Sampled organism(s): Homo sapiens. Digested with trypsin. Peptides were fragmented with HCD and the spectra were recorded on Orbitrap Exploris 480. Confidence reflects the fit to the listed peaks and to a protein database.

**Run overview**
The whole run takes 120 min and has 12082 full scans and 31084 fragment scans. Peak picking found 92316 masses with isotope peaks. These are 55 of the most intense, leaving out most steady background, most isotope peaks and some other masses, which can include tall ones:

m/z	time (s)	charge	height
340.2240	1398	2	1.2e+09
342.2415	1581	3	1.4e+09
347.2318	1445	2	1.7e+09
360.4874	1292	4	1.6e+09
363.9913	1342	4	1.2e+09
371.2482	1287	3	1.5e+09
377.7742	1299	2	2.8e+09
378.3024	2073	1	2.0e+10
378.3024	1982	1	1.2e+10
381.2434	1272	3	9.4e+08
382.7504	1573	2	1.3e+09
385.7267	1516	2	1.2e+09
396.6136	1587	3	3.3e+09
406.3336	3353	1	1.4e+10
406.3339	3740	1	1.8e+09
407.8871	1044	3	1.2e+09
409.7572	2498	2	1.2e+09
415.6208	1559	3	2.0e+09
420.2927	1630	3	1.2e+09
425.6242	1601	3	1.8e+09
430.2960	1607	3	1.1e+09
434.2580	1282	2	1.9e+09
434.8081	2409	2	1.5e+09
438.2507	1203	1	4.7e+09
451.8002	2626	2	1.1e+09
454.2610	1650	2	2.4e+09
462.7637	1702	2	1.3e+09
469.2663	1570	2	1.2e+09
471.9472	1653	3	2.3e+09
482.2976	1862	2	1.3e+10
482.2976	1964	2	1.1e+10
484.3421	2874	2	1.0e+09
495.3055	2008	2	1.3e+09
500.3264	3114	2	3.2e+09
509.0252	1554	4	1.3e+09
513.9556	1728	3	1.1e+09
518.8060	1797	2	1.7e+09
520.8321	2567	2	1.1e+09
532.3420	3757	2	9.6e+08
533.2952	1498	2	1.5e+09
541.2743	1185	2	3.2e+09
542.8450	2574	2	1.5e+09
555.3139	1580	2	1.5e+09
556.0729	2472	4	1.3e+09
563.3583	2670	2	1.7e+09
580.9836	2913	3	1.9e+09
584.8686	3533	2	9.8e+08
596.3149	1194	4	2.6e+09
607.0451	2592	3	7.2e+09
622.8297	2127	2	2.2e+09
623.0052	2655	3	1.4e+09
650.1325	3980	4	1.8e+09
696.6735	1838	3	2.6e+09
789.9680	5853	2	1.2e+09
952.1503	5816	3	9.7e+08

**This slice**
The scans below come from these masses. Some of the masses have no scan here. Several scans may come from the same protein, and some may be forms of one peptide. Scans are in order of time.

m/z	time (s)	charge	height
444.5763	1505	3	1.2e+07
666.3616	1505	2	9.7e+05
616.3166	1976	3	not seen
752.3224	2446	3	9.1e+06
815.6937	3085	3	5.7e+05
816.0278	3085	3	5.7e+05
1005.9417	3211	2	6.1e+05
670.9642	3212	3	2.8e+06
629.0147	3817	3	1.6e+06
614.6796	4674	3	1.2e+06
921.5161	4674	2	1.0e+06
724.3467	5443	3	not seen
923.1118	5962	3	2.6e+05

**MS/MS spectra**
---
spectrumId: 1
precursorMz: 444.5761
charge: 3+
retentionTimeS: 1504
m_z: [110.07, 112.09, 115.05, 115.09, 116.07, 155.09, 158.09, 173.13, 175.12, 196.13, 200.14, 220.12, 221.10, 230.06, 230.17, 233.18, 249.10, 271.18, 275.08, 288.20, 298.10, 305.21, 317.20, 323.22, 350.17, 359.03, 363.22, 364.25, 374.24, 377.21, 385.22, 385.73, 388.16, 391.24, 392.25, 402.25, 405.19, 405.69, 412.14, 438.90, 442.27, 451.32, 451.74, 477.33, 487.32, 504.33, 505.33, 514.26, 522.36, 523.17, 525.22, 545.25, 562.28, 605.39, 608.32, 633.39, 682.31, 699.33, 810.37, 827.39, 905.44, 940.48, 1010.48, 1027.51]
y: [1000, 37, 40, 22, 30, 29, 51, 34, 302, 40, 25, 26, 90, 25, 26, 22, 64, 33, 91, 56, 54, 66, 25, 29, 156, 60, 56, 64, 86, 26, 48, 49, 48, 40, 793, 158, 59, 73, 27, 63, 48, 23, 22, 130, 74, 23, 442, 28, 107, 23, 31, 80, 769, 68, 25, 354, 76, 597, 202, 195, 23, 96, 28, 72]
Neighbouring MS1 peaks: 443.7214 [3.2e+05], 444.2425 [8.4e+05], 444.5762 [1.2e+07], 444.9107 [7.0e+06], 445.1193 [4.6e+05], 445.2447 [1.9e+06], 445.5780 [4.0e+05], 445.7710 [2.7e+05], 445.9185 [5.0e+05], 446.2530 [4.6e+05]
Leading candidate: (+304.21)-SIQHC(+57.02)NIR
P(correct): 99%
Source protein: Fibrillin-1 (FBN1, P35555)
Marked peaks: 110.07 -> Imm-H, 392.25 -> b1, 562.28 -> y4, 699.33 -> y5, 505.33 -> b2, 633.39 -> b3, 175.12 -> y1, 810.37 -> y6-NH3, 827.39 -> y6, 402.25 -> y3, 350.17 -> y5 2+, 477.33 -> a2, 940.48 -> y7, 275.08 -> int(C(+57.02)N), 545.25 -> y4-NH3, 682.31 -> y5-NH3, 487.32 -> b2-H2O, 405.69 -> y6-NH3 2+, 605.39 -> a3, 305.21 -> cleaved tag, 364.25 -> a1, 438.90 -> parent-NH3 3+, 288.20 -> y2, 298.10 -> int(HC(+57.02)), 158.09 -> y1-NH3, 385.73 -> b4 2+, 385.22 -> y3-NH3, 388.16 -> int(C(+57.02)NI), 112.09 -> Imm-R-NH3, 271.18 -> y2-NH3, 525.22 -> int(HC(+57.02)NI), 412.14 -> int(HC(+57.02)N), 377.21 -> b4-NH3 2+

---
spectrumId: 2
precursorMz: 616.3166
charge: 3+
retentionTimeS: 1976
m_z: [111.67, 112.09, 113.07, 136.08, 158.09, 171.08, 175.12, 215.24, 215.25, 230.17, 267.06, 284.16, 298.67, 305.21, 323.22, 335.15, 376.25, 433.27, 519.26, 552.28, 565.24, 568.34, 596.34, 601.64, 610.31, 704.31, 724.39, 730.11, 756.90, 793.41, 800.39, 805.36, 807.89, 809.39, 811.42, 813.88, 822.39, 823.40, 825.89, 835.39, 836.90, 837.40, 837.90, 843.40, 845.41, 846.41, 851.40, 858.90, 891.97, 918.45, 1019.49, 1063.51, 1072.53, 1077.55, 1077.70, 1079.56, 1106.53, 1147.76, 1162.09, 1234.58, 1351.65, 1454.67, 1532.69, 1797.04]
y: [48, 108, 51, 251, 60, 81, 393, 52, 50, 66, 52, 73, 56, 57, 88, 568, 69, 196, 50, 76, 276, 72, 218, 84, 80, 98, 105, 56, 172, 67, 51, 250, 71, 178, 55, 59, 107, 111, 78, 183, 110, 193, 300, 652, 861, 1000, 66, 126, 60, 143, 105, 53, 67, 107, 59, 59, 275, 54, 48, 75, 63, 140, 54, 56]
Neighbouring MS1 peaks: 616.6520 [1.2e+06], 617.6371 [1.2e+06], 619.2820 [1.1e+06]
Leading candidate: (+304.21)-AGYQSTLTRTEC(+57.02)R
P(correct): 99%
Source protein: Fibrillin-1 (FBN1, P35555)
Marked peaks: 335.15 -> y2, 175.12 -> y1, 565.24 -> y4, 1106.53 -> y9-NH3, 136.08 -> Imm-Y, 805.36 -> y6-NH3, 596.34 -> b3, 433.27 -> b2, 756.90 -> b11 2+, 918.45 -> y7-NH3, 1454.67 -> y12-NH3, 823.40 -> y6 isotope, 112.09 -> Imm-R-NH3, 822.39 -> y6, 1019.49 -> y8-NH3, 724.39 -> b4, 704.31 -> y5-NH3, 610.31 -> parent-H2O 3+, 1234.58 -> y10-NH3, 568.34 -> a3, 376.25 -> b1, 793.41 -> b5-H2O, 158.09 -> y1-NH3, 305.21 -> cleaved tag, 811.42 -> b5

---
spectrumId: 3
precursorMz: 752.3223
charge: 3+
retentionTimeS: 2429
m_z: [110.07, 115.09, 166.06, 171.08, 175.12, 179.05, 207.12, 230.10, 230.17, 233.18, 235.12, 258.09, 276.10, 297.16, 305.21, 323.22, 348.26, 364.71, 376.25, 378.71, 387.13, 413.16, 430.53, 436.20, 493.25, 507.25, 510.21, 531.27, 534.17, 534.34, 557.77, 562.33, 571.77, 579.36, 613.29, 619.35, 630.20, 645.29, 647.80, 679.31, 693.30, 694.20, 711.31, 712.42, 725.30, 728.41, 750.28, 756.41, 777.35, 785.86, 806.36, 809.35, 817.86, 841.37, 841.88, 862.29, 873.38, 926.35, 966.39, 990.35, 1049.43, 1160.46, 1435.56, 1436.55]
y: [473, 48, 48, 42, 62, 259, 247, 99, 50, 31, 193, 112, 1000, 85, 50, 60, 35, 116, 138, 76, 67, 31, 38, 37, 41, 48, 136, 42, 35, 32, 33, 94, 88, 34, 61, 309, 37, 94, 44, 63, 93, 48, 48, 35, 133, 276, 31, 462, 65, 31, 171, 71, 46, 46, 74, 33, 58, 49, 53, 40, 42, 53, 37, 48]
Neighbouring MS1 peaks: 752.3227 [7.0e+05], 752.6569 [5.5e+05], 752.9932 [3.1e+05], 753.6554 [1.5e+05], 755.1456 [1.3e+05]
Leading candidate: (+304.21)-AWGHPC(+57.02)EM(+15.99)C(+57.02)PAQPHPC(+57.02)
P(correct): 99%
Source protein: Fibrillin-1 (FBN1, P35555)
Marked peaks: 276.10 -> y2, 110.07 -> Imm-H, 756.41 -> b4, 619.35 -> b3, 728.41 -> a4, 179.05 -> y1, 207.12 -> int(HP-CO), 235.12 -> int(HP), 806.36 -> y7, 376.25 -> b1, 510.21 -> y4, 725.30 -> b9 2+, 258.09 -> y2-H2O, 645.29 -> b8 2+, 562.33 -> b2, 571.77 -> b7 2+, 297.16 -> int(PAQ), 378.71 -> b4 2+, 809.35 -> b11 2+, 387.13 -> int(PC(+57.02)E), 873.38 -> b12 2+, 966.39 -> y8, 305.21 -> cleaved tag, 1436.55 -> y12-CH4SO isotope, 507.25 -> b6 2+, 694.20 -> int(PC(+57.02)EM(+15.99)C(+57.02)), 531.27 -> int(PAQPH), 1049.43 -> y9-CH4SO, 1435.56 -> y12-CH4SO, 348.26 -> a1, 534.17 -> int(PC(+57.02)EM(+15.99)), 534.34 -> a2, 750.28 -> y12 2+, 413.16 -> y3

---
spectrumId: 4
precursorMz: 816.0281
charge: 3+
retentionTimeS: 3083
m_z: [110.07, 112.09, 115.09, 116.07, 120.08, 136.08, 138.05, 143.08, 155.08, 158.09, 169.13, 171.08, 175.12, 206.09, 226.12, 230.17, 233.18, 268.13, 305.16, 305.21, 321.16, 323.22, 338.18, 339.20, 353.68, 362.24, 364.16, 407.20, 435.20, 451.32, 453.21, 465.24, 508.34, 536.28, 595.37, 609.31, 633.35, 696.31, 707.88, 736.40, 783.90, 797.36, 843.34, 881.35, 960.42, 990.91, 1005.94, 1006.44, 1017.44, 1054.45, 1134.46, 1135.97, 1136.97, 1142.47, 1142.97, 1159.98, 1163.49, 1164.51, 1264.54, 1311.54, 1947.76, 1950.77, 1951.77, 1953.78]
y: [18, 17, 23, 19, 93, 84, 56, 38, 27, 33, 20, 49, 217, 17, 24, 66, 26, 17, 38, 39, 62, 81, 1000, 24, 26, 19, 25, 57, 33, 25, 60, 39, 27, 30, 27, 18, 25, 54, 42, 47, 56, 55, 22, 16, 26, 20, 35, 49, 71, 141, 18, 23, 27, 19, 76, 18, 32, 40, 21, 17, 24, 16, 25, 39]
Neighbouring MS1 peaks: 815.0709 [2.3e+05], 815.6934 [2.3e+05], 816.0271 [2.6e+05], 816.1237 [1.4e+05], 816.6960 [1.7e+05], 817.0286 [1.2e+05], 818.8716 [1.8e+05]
Leading candidate: (+304.21)-C(+57.02)AC(+57.02)TYGFTGPQC(+57.02)ERDYR as its M+1 isotope
P(correct): 99%
Source protein: Fibrillin-1 (FBN1, P35555)
Marked peaks: 338.18 -> y2, 175.12 -> y1, 1054.45 -> b15 2+, 120.08 -> Imm-F, 136.08 -> Imm-Y, 1017.44 -> b6, 321.16 -> y2-NH3, 453.21 -> y3, 797.36 -> b4, 696.31 -> b3, 1164.51 -> b7, 465.24 -> b1, 305.21 -> cleaved tag, 305.16 -> y4 2+, 435.20 -> y3-H2O, 158.09 -> y1-NH3, 1163.49 -> y9-NH3, 536.28 -> b2, 155.08 -> int(GP), 960.42 -> b5, 226.12 -> int(PQ), 1264.54 -> y10-NH3, 990.91 -> y16 2+, 609.31 -> y4, 112.09 -> Imm-R-NH3, 881.35 -> y6-NH3

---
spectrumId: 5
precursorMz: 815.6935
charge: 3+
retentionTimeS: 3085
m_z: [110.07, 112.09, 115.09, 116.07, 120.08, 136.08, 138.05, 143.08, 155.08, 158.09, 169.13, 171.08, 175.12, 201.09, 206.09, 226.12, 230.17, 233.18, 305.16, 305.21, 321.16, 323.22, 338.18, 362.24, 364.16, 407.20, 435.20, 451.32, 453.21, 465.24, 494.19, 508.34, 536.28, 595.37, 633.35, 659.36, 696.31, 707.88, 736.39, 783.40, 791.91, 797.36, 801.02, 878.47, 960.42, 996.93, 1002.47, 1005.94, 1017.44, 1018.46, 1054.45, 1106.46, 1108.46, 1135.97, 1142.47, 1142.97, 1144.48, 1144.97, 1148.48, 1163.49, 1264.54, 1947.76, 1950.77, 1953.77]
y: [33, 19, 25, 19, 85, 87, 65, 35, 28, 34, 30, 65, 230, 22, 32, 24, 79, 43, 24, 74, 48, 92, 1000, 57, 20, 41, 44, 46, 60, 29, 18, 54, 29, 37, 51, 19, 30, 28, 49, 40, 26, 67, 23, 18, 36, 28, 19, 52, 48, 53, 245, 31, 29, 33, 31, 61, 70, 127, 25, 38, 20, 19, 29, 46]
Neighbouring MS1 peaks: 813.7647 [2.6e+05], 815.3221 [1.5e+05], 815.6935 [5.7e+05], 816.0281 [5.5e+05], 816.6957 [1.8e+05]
Leading candidate: (+304.21)-C(+57.02)AC(+57.02)TYGFTGPQC(+57.02)ERDYR
P(correct): 99%
Source protein: Fibrillin-1 (FBN1, P35555)
Marked peaks: 338.18 -> y2, 1054.45 -> b15 2+, 175.12 -> y1, 136.08 -> Imm-Y, 120.08 -> Imm-F, 305.21 -> cleaved tag, 797.36 -> b4, 453.21 -> y3, 1018.46 -> b6 isotope, 1017.44 -> b6, 321.16 -> y2-NH3, 435.20 -> y3-H2O, 1163.49 -> y9-NH3, 960.42 -> b5, 158.09 -> y1-NH3, 1106.46 -> y8-NH3, 696.31 -> b3, 536.28 -> b2, 465.24 -> b1, 996.93 -> b14 2+, 155.08 -> int(GP), 305.16 -> y4 2+, 226.12 -> int(PQ), 1264.54 -> y10-NH3, 112.09 -> Imm-R-NH3

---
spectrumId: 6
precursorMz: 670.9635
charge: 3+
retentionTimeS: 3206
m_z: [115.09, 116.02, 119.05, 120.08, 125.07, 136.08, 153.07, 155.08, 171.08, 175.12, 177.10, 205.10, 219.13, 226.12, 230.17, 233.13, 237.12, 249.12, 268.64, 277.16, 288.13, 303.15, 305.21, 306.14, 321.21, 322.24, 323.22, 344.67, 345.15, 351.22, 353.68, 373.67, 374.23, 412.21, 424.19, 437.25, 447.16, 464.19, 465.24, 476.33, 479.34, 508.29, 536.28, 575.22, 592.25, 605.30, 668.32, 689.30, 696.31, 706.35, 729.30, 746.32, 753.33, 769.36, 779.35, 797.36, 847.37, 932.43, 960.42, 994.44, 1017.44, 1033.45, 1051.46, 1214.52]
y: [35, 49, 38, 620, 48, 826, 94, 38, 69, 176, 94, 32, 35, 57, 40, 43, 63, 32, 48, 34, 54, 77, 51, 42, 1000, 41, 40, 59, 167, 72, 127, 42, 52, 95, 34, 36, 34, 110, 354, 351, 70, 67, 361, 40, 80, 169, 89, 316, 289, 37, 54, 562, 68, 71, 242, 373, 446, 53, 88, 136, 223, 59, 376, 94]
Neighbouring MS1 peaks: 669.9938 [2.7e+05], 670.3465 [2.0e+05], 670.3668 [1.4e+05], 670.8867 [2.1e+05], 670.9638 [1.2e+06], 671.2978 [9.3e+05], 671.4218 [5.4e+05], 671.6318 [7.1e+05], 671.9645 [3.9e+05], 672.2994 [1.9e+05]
Compared with scan 5, the neutral mass is about 434.19 Da lighter. Recurring here: that scan's b1, b2, b3, b4, b5, b6 and y1.
Leading candidate: (+304.21)-C(+57.02)AC(+57.02)TYGFTGPQC(+57.02)ER
P(correct): 99%
Source protein: Fibrillin-1 (FBN1, P35555)
Marked peaks: 136.08 -> Imm-Y, 120.08 -> Imm-F, 746.32 -> y6, 847.37 -> y7, 1051.46 -> y9, 797.36 -> b4, 536.28 -> b2, 465.24 -> b1, 689.30 -> y5, 696.31 -> b3, 779.35 -> b4-H2O, 1017.44 -> b6, 175.12 -> y1, 345.15 -> y5 2+, 994.44 -> y8, 464.19 -> y3, 177.10 -> int(GF-CO), 1214.52 -> y10, 668.32 -> a3, 960.42 -> b5, 592.25 -> y4, 769.36 -> a4, 508.29 -> a2, 1033.45 -> y9-H2O, 226.12 -> int(PQ), 729.30 -> y6-NH3, 288.13 -> int(GFT-H2O), 932.43 -> a5, 305.21 -> cleaved tag, 373.67 -> y6 2+, 306.14 -> int(GFT), 575.22 -> y4-NH3, 155.08 -> int(GP), 437.25 -> a1, 424.19 -> y7 2+, 447.16 -> y3-NH3, 249.12 -> int(FT), 205.10 -> int(GF)

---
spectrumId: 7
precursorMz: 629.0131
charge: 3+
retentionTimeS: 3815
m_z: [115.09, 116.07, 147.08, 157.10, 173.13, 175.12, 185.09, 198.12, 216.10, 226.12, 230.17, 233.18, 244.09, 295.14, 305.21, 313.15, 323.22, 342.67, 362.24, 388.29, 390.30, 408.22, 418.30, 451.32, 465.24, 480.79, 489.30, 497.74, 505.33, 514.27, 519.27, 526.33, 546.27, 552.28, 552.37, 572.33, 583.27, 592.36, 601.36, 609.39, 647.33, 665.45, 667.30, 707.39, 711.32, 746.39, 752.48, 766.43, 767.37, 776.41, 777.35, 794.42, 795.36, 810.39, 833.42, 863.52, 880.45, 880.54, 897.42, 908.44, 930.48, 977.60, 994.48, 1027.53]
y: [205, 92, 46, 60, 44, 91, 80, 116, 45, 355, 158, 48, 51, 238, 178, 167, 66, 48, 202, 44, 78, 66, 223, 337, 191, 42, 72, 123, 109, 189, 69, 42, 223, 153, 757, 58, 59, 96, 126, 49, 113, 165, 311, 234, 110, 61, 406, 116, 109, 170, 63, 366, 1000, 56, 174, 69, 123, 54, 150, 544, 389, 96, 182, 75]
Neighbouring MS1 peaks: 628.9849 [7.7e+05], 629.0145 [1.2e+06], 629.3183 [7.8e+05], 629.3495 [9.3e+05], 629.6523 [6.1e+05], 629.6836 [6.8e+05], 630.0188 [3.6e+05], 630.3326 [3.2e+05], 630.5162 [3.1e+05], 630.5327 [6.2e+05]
Leading candidate: (+304.21)-C(+57.02)SN(+0.98)QLPQSITK(+304.21)
P(correct): 98%
Source protein: Fibrillin-1 (FBN1, P35555)
Marked peaks: 795.36 -> b4, 552.37 -> y2, 908.44 -> b5, 752.48 -> y4, 226.12 -> int(PQ), 451.32 -> y1, 667.30 -> b3, 295.14 -> int(PQS-H2O), 465.24 -> b1, 305.21 -> cleaved tag, 313.15 -> int(PQS), 665.45 -> y3, 552.28 -> b2, 601.36 -> y8-NH3 2+, 880.45 -> a5, 198.12 -> int(PQ-CO), 767.37 -> a4, 977.60 -> y6, 489.30 -> y6 2+, 863.52 -> y5-NH3, 777.35 -> b4-H2O, 880.54 -> y5, 244.09 -> int(N(+0.98)Q), 216.10 -> int(QS), 480.79 -> y6-NH3 2+

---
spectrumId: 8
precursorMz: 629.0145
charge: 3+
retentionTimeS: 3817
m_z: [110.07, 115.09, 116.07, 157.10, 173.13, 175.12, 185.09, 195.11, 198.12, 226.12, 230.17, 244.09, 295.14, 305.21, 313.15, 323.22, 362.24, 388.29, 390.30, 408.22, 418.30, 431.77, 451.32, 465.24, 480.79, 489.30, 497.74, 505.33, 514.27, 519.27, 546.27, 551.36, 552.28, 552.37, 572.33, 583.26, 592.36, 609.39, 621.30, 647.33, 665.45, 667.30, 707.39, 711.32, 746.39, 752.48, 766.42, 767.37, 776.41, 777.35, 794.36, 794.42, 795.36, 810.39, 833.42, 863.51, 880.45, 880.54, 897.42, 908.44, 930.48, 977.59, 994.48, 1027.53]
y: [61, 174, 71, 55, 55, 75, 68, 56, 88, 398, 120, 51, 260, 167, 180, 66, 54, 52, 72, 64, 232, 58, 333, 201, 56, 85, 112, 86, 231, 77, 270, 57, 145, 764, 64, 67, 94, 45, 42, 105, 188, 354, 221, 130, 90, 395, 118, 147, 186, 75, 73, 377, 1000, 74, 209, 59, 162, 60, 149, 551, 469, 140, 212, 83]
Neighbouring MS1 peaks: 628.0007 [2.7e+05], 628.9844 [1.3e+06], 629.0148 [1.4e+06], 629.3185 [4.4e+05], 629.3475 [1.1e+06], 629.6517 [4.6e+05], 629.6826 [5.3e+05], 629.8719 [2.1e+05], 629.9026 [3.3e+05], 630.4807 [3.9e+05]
Same precursor as scan 7 and at about the same time. Shared peaks include scan 7's b5, y1, y2, y3, y4, y5, y6 and y6 2+.
Leading candidate: (+304.21)-C(+57.02)SN(+0.98)QLPQSITK(+304.21)
P(correct): 99%
Source protein: Fibrillin-1 (FBN1, P35555)
Marked peaks: 795.36 -> b4, 552.37 -> y2, 908.44 -> b5, 226.12 -> int(PQ), 752.48 -> y4, 667.30 -> b3, 451.32 -> y1, 295.14 -> int(PQS-H2O), 465.24 -> b1, 665.45 -> y3, 313.15 -> int(PQS), 305.21 -> cleaved tag, 880.45 -> a5, 767.37 -> a4, 552.28 -> b2, 977.59 -> y6, 198.12 -> int(PQ-CO), 489.30 -> y6 2+, 777.35 -> b4-H2O, 880.54 -> y5, 863.51 -> y5-NH3, 431.77 -> y5-H2O 2+, 480.79 -> y6-NH3 2+, 244.09 -> int(N(+0.98)Q)

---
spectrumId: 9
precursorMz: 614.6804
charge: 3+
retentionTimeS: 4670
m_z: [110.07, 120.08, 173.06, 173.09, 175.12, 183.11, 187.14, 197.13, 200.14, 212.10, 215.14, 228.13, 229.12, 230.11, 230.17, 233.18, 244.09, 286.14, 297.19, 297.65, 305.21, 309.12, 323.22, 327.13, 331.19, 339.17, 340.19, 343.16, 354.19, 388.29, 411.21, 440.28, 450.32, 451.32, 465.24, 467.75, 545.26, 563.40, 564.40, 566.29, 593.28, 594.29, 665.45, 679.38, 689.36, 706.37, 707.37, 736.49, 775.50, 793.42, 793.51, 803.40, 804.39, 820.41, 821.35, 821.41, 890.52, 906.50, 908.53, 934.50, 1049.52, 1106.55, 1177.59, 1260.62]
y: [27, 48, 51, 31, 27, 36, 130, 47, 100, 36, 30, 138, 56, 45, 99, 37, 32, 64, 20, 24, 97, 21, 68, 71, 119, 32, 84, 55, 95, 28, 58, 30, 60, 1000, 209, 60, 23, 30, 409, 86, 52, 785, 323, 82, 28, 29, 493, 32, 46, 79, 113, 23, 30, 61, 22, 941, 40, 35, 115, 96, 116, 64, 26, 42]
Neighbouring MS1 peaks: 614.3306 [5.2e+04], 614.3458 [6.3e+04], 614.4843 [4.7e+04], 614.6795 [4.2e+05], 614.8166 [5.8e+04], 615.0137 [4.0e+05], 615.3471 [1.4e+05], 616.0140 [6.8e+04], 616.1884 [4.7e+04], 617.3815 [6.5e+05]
Leading candidate: (+304.21)-C(+57.02)EININ(+0.98)GATLK(+304.21)
P(correct): 99%
Source protein: Fibrillin-1 (FBN1, P35555)
Marked peaks: 451.32 -> y1, 821.41 -> b4, 594.29 -> b2, 707.37 -> b3, 564.40 -> y2, 665.45 -> y3, 465.24 -> b1, 228.13 -> int(IN), 187.14 -> int(TL-CO), 1049.52 -> b6, 908.53 -> y6, 793.51 -> y5, 200.14 -> int(IN-CO), 305.21 -> cleaved tag, 934.50 -> b5, 566.29 -> a2, 679.38 -> a3, 793.42 -> a4, 1106.55 -> b7, 286.14 -> int(IN(+0.98)G), 229.12 -> int(IN(+0.98)), 343.16 -> int(NIN(+0.98)), 173.06 -> int(N(+0.98)G), 197.13 -> int(TL-H2O), 775.50 -> y5-H2O, 230.11 -> int(GAT), 1260.62 -> b9-H2O, 890.52 -> y6-H2O, 212.10 -> int(GAT-H2O), 906.50 -> a5, 736.49 -> y4, 244.09 -> int(N(+0.98)GA), 173.09 -> int(AT), 215.14 -> int(TL), 804.39 -> b4-NH3, 689.36 -> b3-H2O, 1177.59 -> b8, 803.40 -> b4-H2O

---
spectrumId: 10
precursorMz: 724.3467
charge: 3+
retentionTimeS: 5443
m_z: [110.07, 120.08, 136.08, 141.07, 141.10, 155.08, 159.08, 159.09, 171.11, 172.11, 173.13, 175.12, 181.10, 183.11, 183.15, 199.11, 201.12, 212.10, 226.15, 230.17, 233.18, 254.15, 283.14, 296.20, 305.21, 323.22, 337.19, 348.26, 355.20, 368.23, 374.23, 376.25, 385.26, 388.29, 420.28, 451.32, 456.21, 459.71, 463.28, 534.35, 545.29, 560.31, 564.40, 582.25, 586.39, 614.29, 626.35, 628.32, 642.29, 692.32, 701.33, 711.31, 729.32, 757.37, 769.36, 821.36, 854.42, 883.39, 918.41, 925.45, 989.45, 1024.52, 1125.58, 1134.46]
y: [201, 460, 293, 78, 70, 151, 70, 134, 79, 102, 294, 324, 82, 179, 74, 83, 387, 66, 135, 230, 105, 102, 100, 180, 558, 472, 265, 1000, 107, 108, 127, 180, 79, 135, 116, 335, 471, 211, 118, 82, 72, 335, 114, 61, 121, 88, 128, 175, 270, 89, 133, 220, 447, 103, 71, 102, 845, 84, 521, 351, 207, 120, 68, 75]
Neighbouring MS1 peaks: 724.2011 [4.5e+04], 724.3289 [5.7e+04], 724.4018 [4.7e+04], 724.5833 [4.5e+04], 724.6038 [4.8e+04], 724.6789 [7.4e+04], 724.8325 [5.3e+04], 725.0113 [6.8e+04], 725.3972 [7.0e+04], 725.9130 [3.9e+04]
Leading candidate: (+304.21)-C(+47.98)WSPGVTVAPEM(+15.99)C(+57.02)PIR
P(correct): 90%
Source protein: Fibrillin-1 (FBN1, P35555)
Marked peaks: 854.42 -> y7-CH4SO, 305.21 -> cleaved tag, 918.41 -> y7, 456.21 -> b1, 729.32 -> b3, 925.45 -> y8-CH4SO, 175.12 -> y1, 642.29 -> b2, 711.31 -> b3-H2O, 459.71 -> y7 2+, 989.45 -> y8, 628.32 -> y5-CH4SO, 159.09 -> Imm-W, 701.33 -> a3, 1024.52 -> y9-CH4SO, 368.23 -> y3-NH3, 355.20 -> int(PGVT), 757.37 -> y6-CH4SO, 821.36 -> y6, 254.15 -> int(PGV), 692.32 -> y5, 614.29 -> a2, 883.39 -> b5, 385.26 -> y3, 545.29 -> y4, 1125.58 -> y10-CH4SO

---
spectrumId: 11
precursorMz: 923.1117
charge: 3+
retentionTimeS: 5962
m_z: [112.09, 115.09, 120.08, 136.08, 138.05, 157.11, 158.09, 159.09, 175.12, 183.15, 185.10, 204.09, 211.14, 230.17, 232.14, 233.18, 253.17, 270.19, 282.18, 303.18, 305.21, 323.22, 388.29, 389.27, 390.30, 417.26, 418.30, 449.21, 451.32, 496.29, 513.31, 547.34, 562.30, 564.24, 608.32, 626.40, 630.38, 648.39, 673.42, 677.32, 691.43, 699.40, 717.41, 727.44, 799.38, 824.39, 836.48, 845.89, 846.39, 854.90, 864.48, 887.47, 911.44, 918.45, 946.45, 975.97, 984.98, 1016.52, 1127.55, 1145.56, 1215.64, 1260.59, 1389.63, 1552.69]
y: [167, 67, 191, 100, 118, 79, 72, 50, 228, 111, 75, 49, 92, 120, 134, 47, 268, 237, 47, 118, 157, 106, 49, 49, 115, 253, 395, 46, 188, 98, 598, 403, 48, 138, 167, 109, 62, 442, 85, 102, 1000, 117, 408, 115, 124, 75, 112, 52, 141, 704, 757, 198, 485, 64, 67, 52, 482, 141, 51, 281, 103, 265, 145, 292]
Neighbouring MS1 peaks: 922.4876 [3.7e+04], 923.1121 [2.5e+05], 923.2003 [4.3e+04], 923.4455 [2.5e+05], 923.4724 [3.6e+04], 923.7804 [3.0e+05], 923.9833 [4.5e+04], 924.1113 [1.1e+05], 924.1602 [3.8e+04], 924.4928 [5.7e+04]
Leading candidate: (+304.21)-LETC(+47.98)FLRYEDEEC(+57.02)TLPIAGR
P(correct): 90%
Source protein: Fibrillin-1 (FBN1, P35555)
Marked peaks: 854.90 -> y14 2+, 513.31 -> y5, 911.44 -> y15 2+, 984.98 -> y16 2+, 648.39 -> b3, 547.34 -> b2, 418.30 -> b1, 1552.69 -> y13, 1145.56 -> y10, 1260.59 -> y11, 417.26 -> int(FLR), 270.19 -> int(LR), 175.12 -> y1, 887.47 -> y8, 120.08 -> Imm-F, 608.32 -> b7 2+, 112.09 -> Imm-R-NH3, 305.21 -> cleaved tag, 1389.63 -> y12, 1016.52 -> y9, 846.39 -> y14-NH3 2+, 564.24 -> int(RYED), 232.14 -> y2, 799.38 -> b4, 303.18 -> y3, 390.30 -> a1, 727.44 -> y7, 183.15 -> int(LP-CO), 626.40 -> y6, 1215.64 -> b7, 136.08 -> Imm-Y, 496.29 -> y5-NH3, 211.14 -> int(LP), 157.11 -> y1-H2O, 158.09 -> y1-NH3, 946.45 -> b5, 918.45 -> a5, 630.38 -> b3-H2O, 975.97 -> y16-H2O 2+, 845.89 -> y14-H2O 2+, 1127.55 -> y10-H2O, 562.30 -> int(LRYE), 282.18 -> int(PIA), 449.21 -> int(RYE)

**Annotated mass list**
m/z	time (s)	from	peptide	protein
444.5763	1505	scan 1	(+304.21)-SIQHC(+57.02)NIR	FBN1
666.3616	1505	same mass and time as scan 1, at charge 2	(+304.21)-SIQHC(+57.02)NIR	FBN1
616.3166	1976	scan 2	(+304.21)-AGYQSTLTRTEC(+57.02)R	FBN1
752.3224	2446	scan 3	(+304.21)-AWGHPC(+57.02)EM(+15.99)C(+57.02)PAQPHPC(+57.02)	FBN1
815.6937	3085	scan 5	(+304.21)-C(+57.02)AC(+57.02)TYGFTGPQC(+57.02)ERDYR	FBN1
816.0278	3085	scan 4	(+304.21)-C(+57.02)AC(+57.02)TYGFTGPQC(+57.02)ERDYR as its M+1 isotope	FBN1
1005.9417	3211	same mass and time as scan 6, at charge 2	(+304.21)-C(+57.02)AC(+57.02)TYGFTGPQC(+57.02)ER	FBN1
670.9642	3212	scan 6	(+304.21)-C(+57.02)AC(+57.02)TYGFTGPQC(+57.02)ER	FBN1
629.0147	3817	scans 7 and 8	(+304.21)-C(+57.02)SN(+0.98)QLPQSITK(+304.21)	FBN1
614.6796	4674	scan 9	(+304.21)-C(+57.02)EININ(+0.98)GATLK(+304.21)	FBN1
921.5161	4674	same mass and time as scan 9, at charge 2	(+304.21)-C(+57.02)EININ(+0.98)GATLK(+304.21)	FBN1
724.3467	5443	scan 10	(+304.21)-C(+47.98)WSPGVTVAPEM(+15.99)C(+57.02)PIR	FBN1
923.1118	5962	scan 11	(+304.21)-LETC(+47.98)FLRYEDEEC(+57.02)TLPIAGR	FBN1

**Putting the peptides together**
- Scans 1, 2, 3, 4, 5, 6, 7, 8, 9, 10 and 11: 9 peptides of Fibrillin-1 (FBN1, P35555). These scans cover residues 115-122, 166-182, 216-231, 345-355, 365-380, 517-529, 862-872 and 955-974 of its 2871 residues.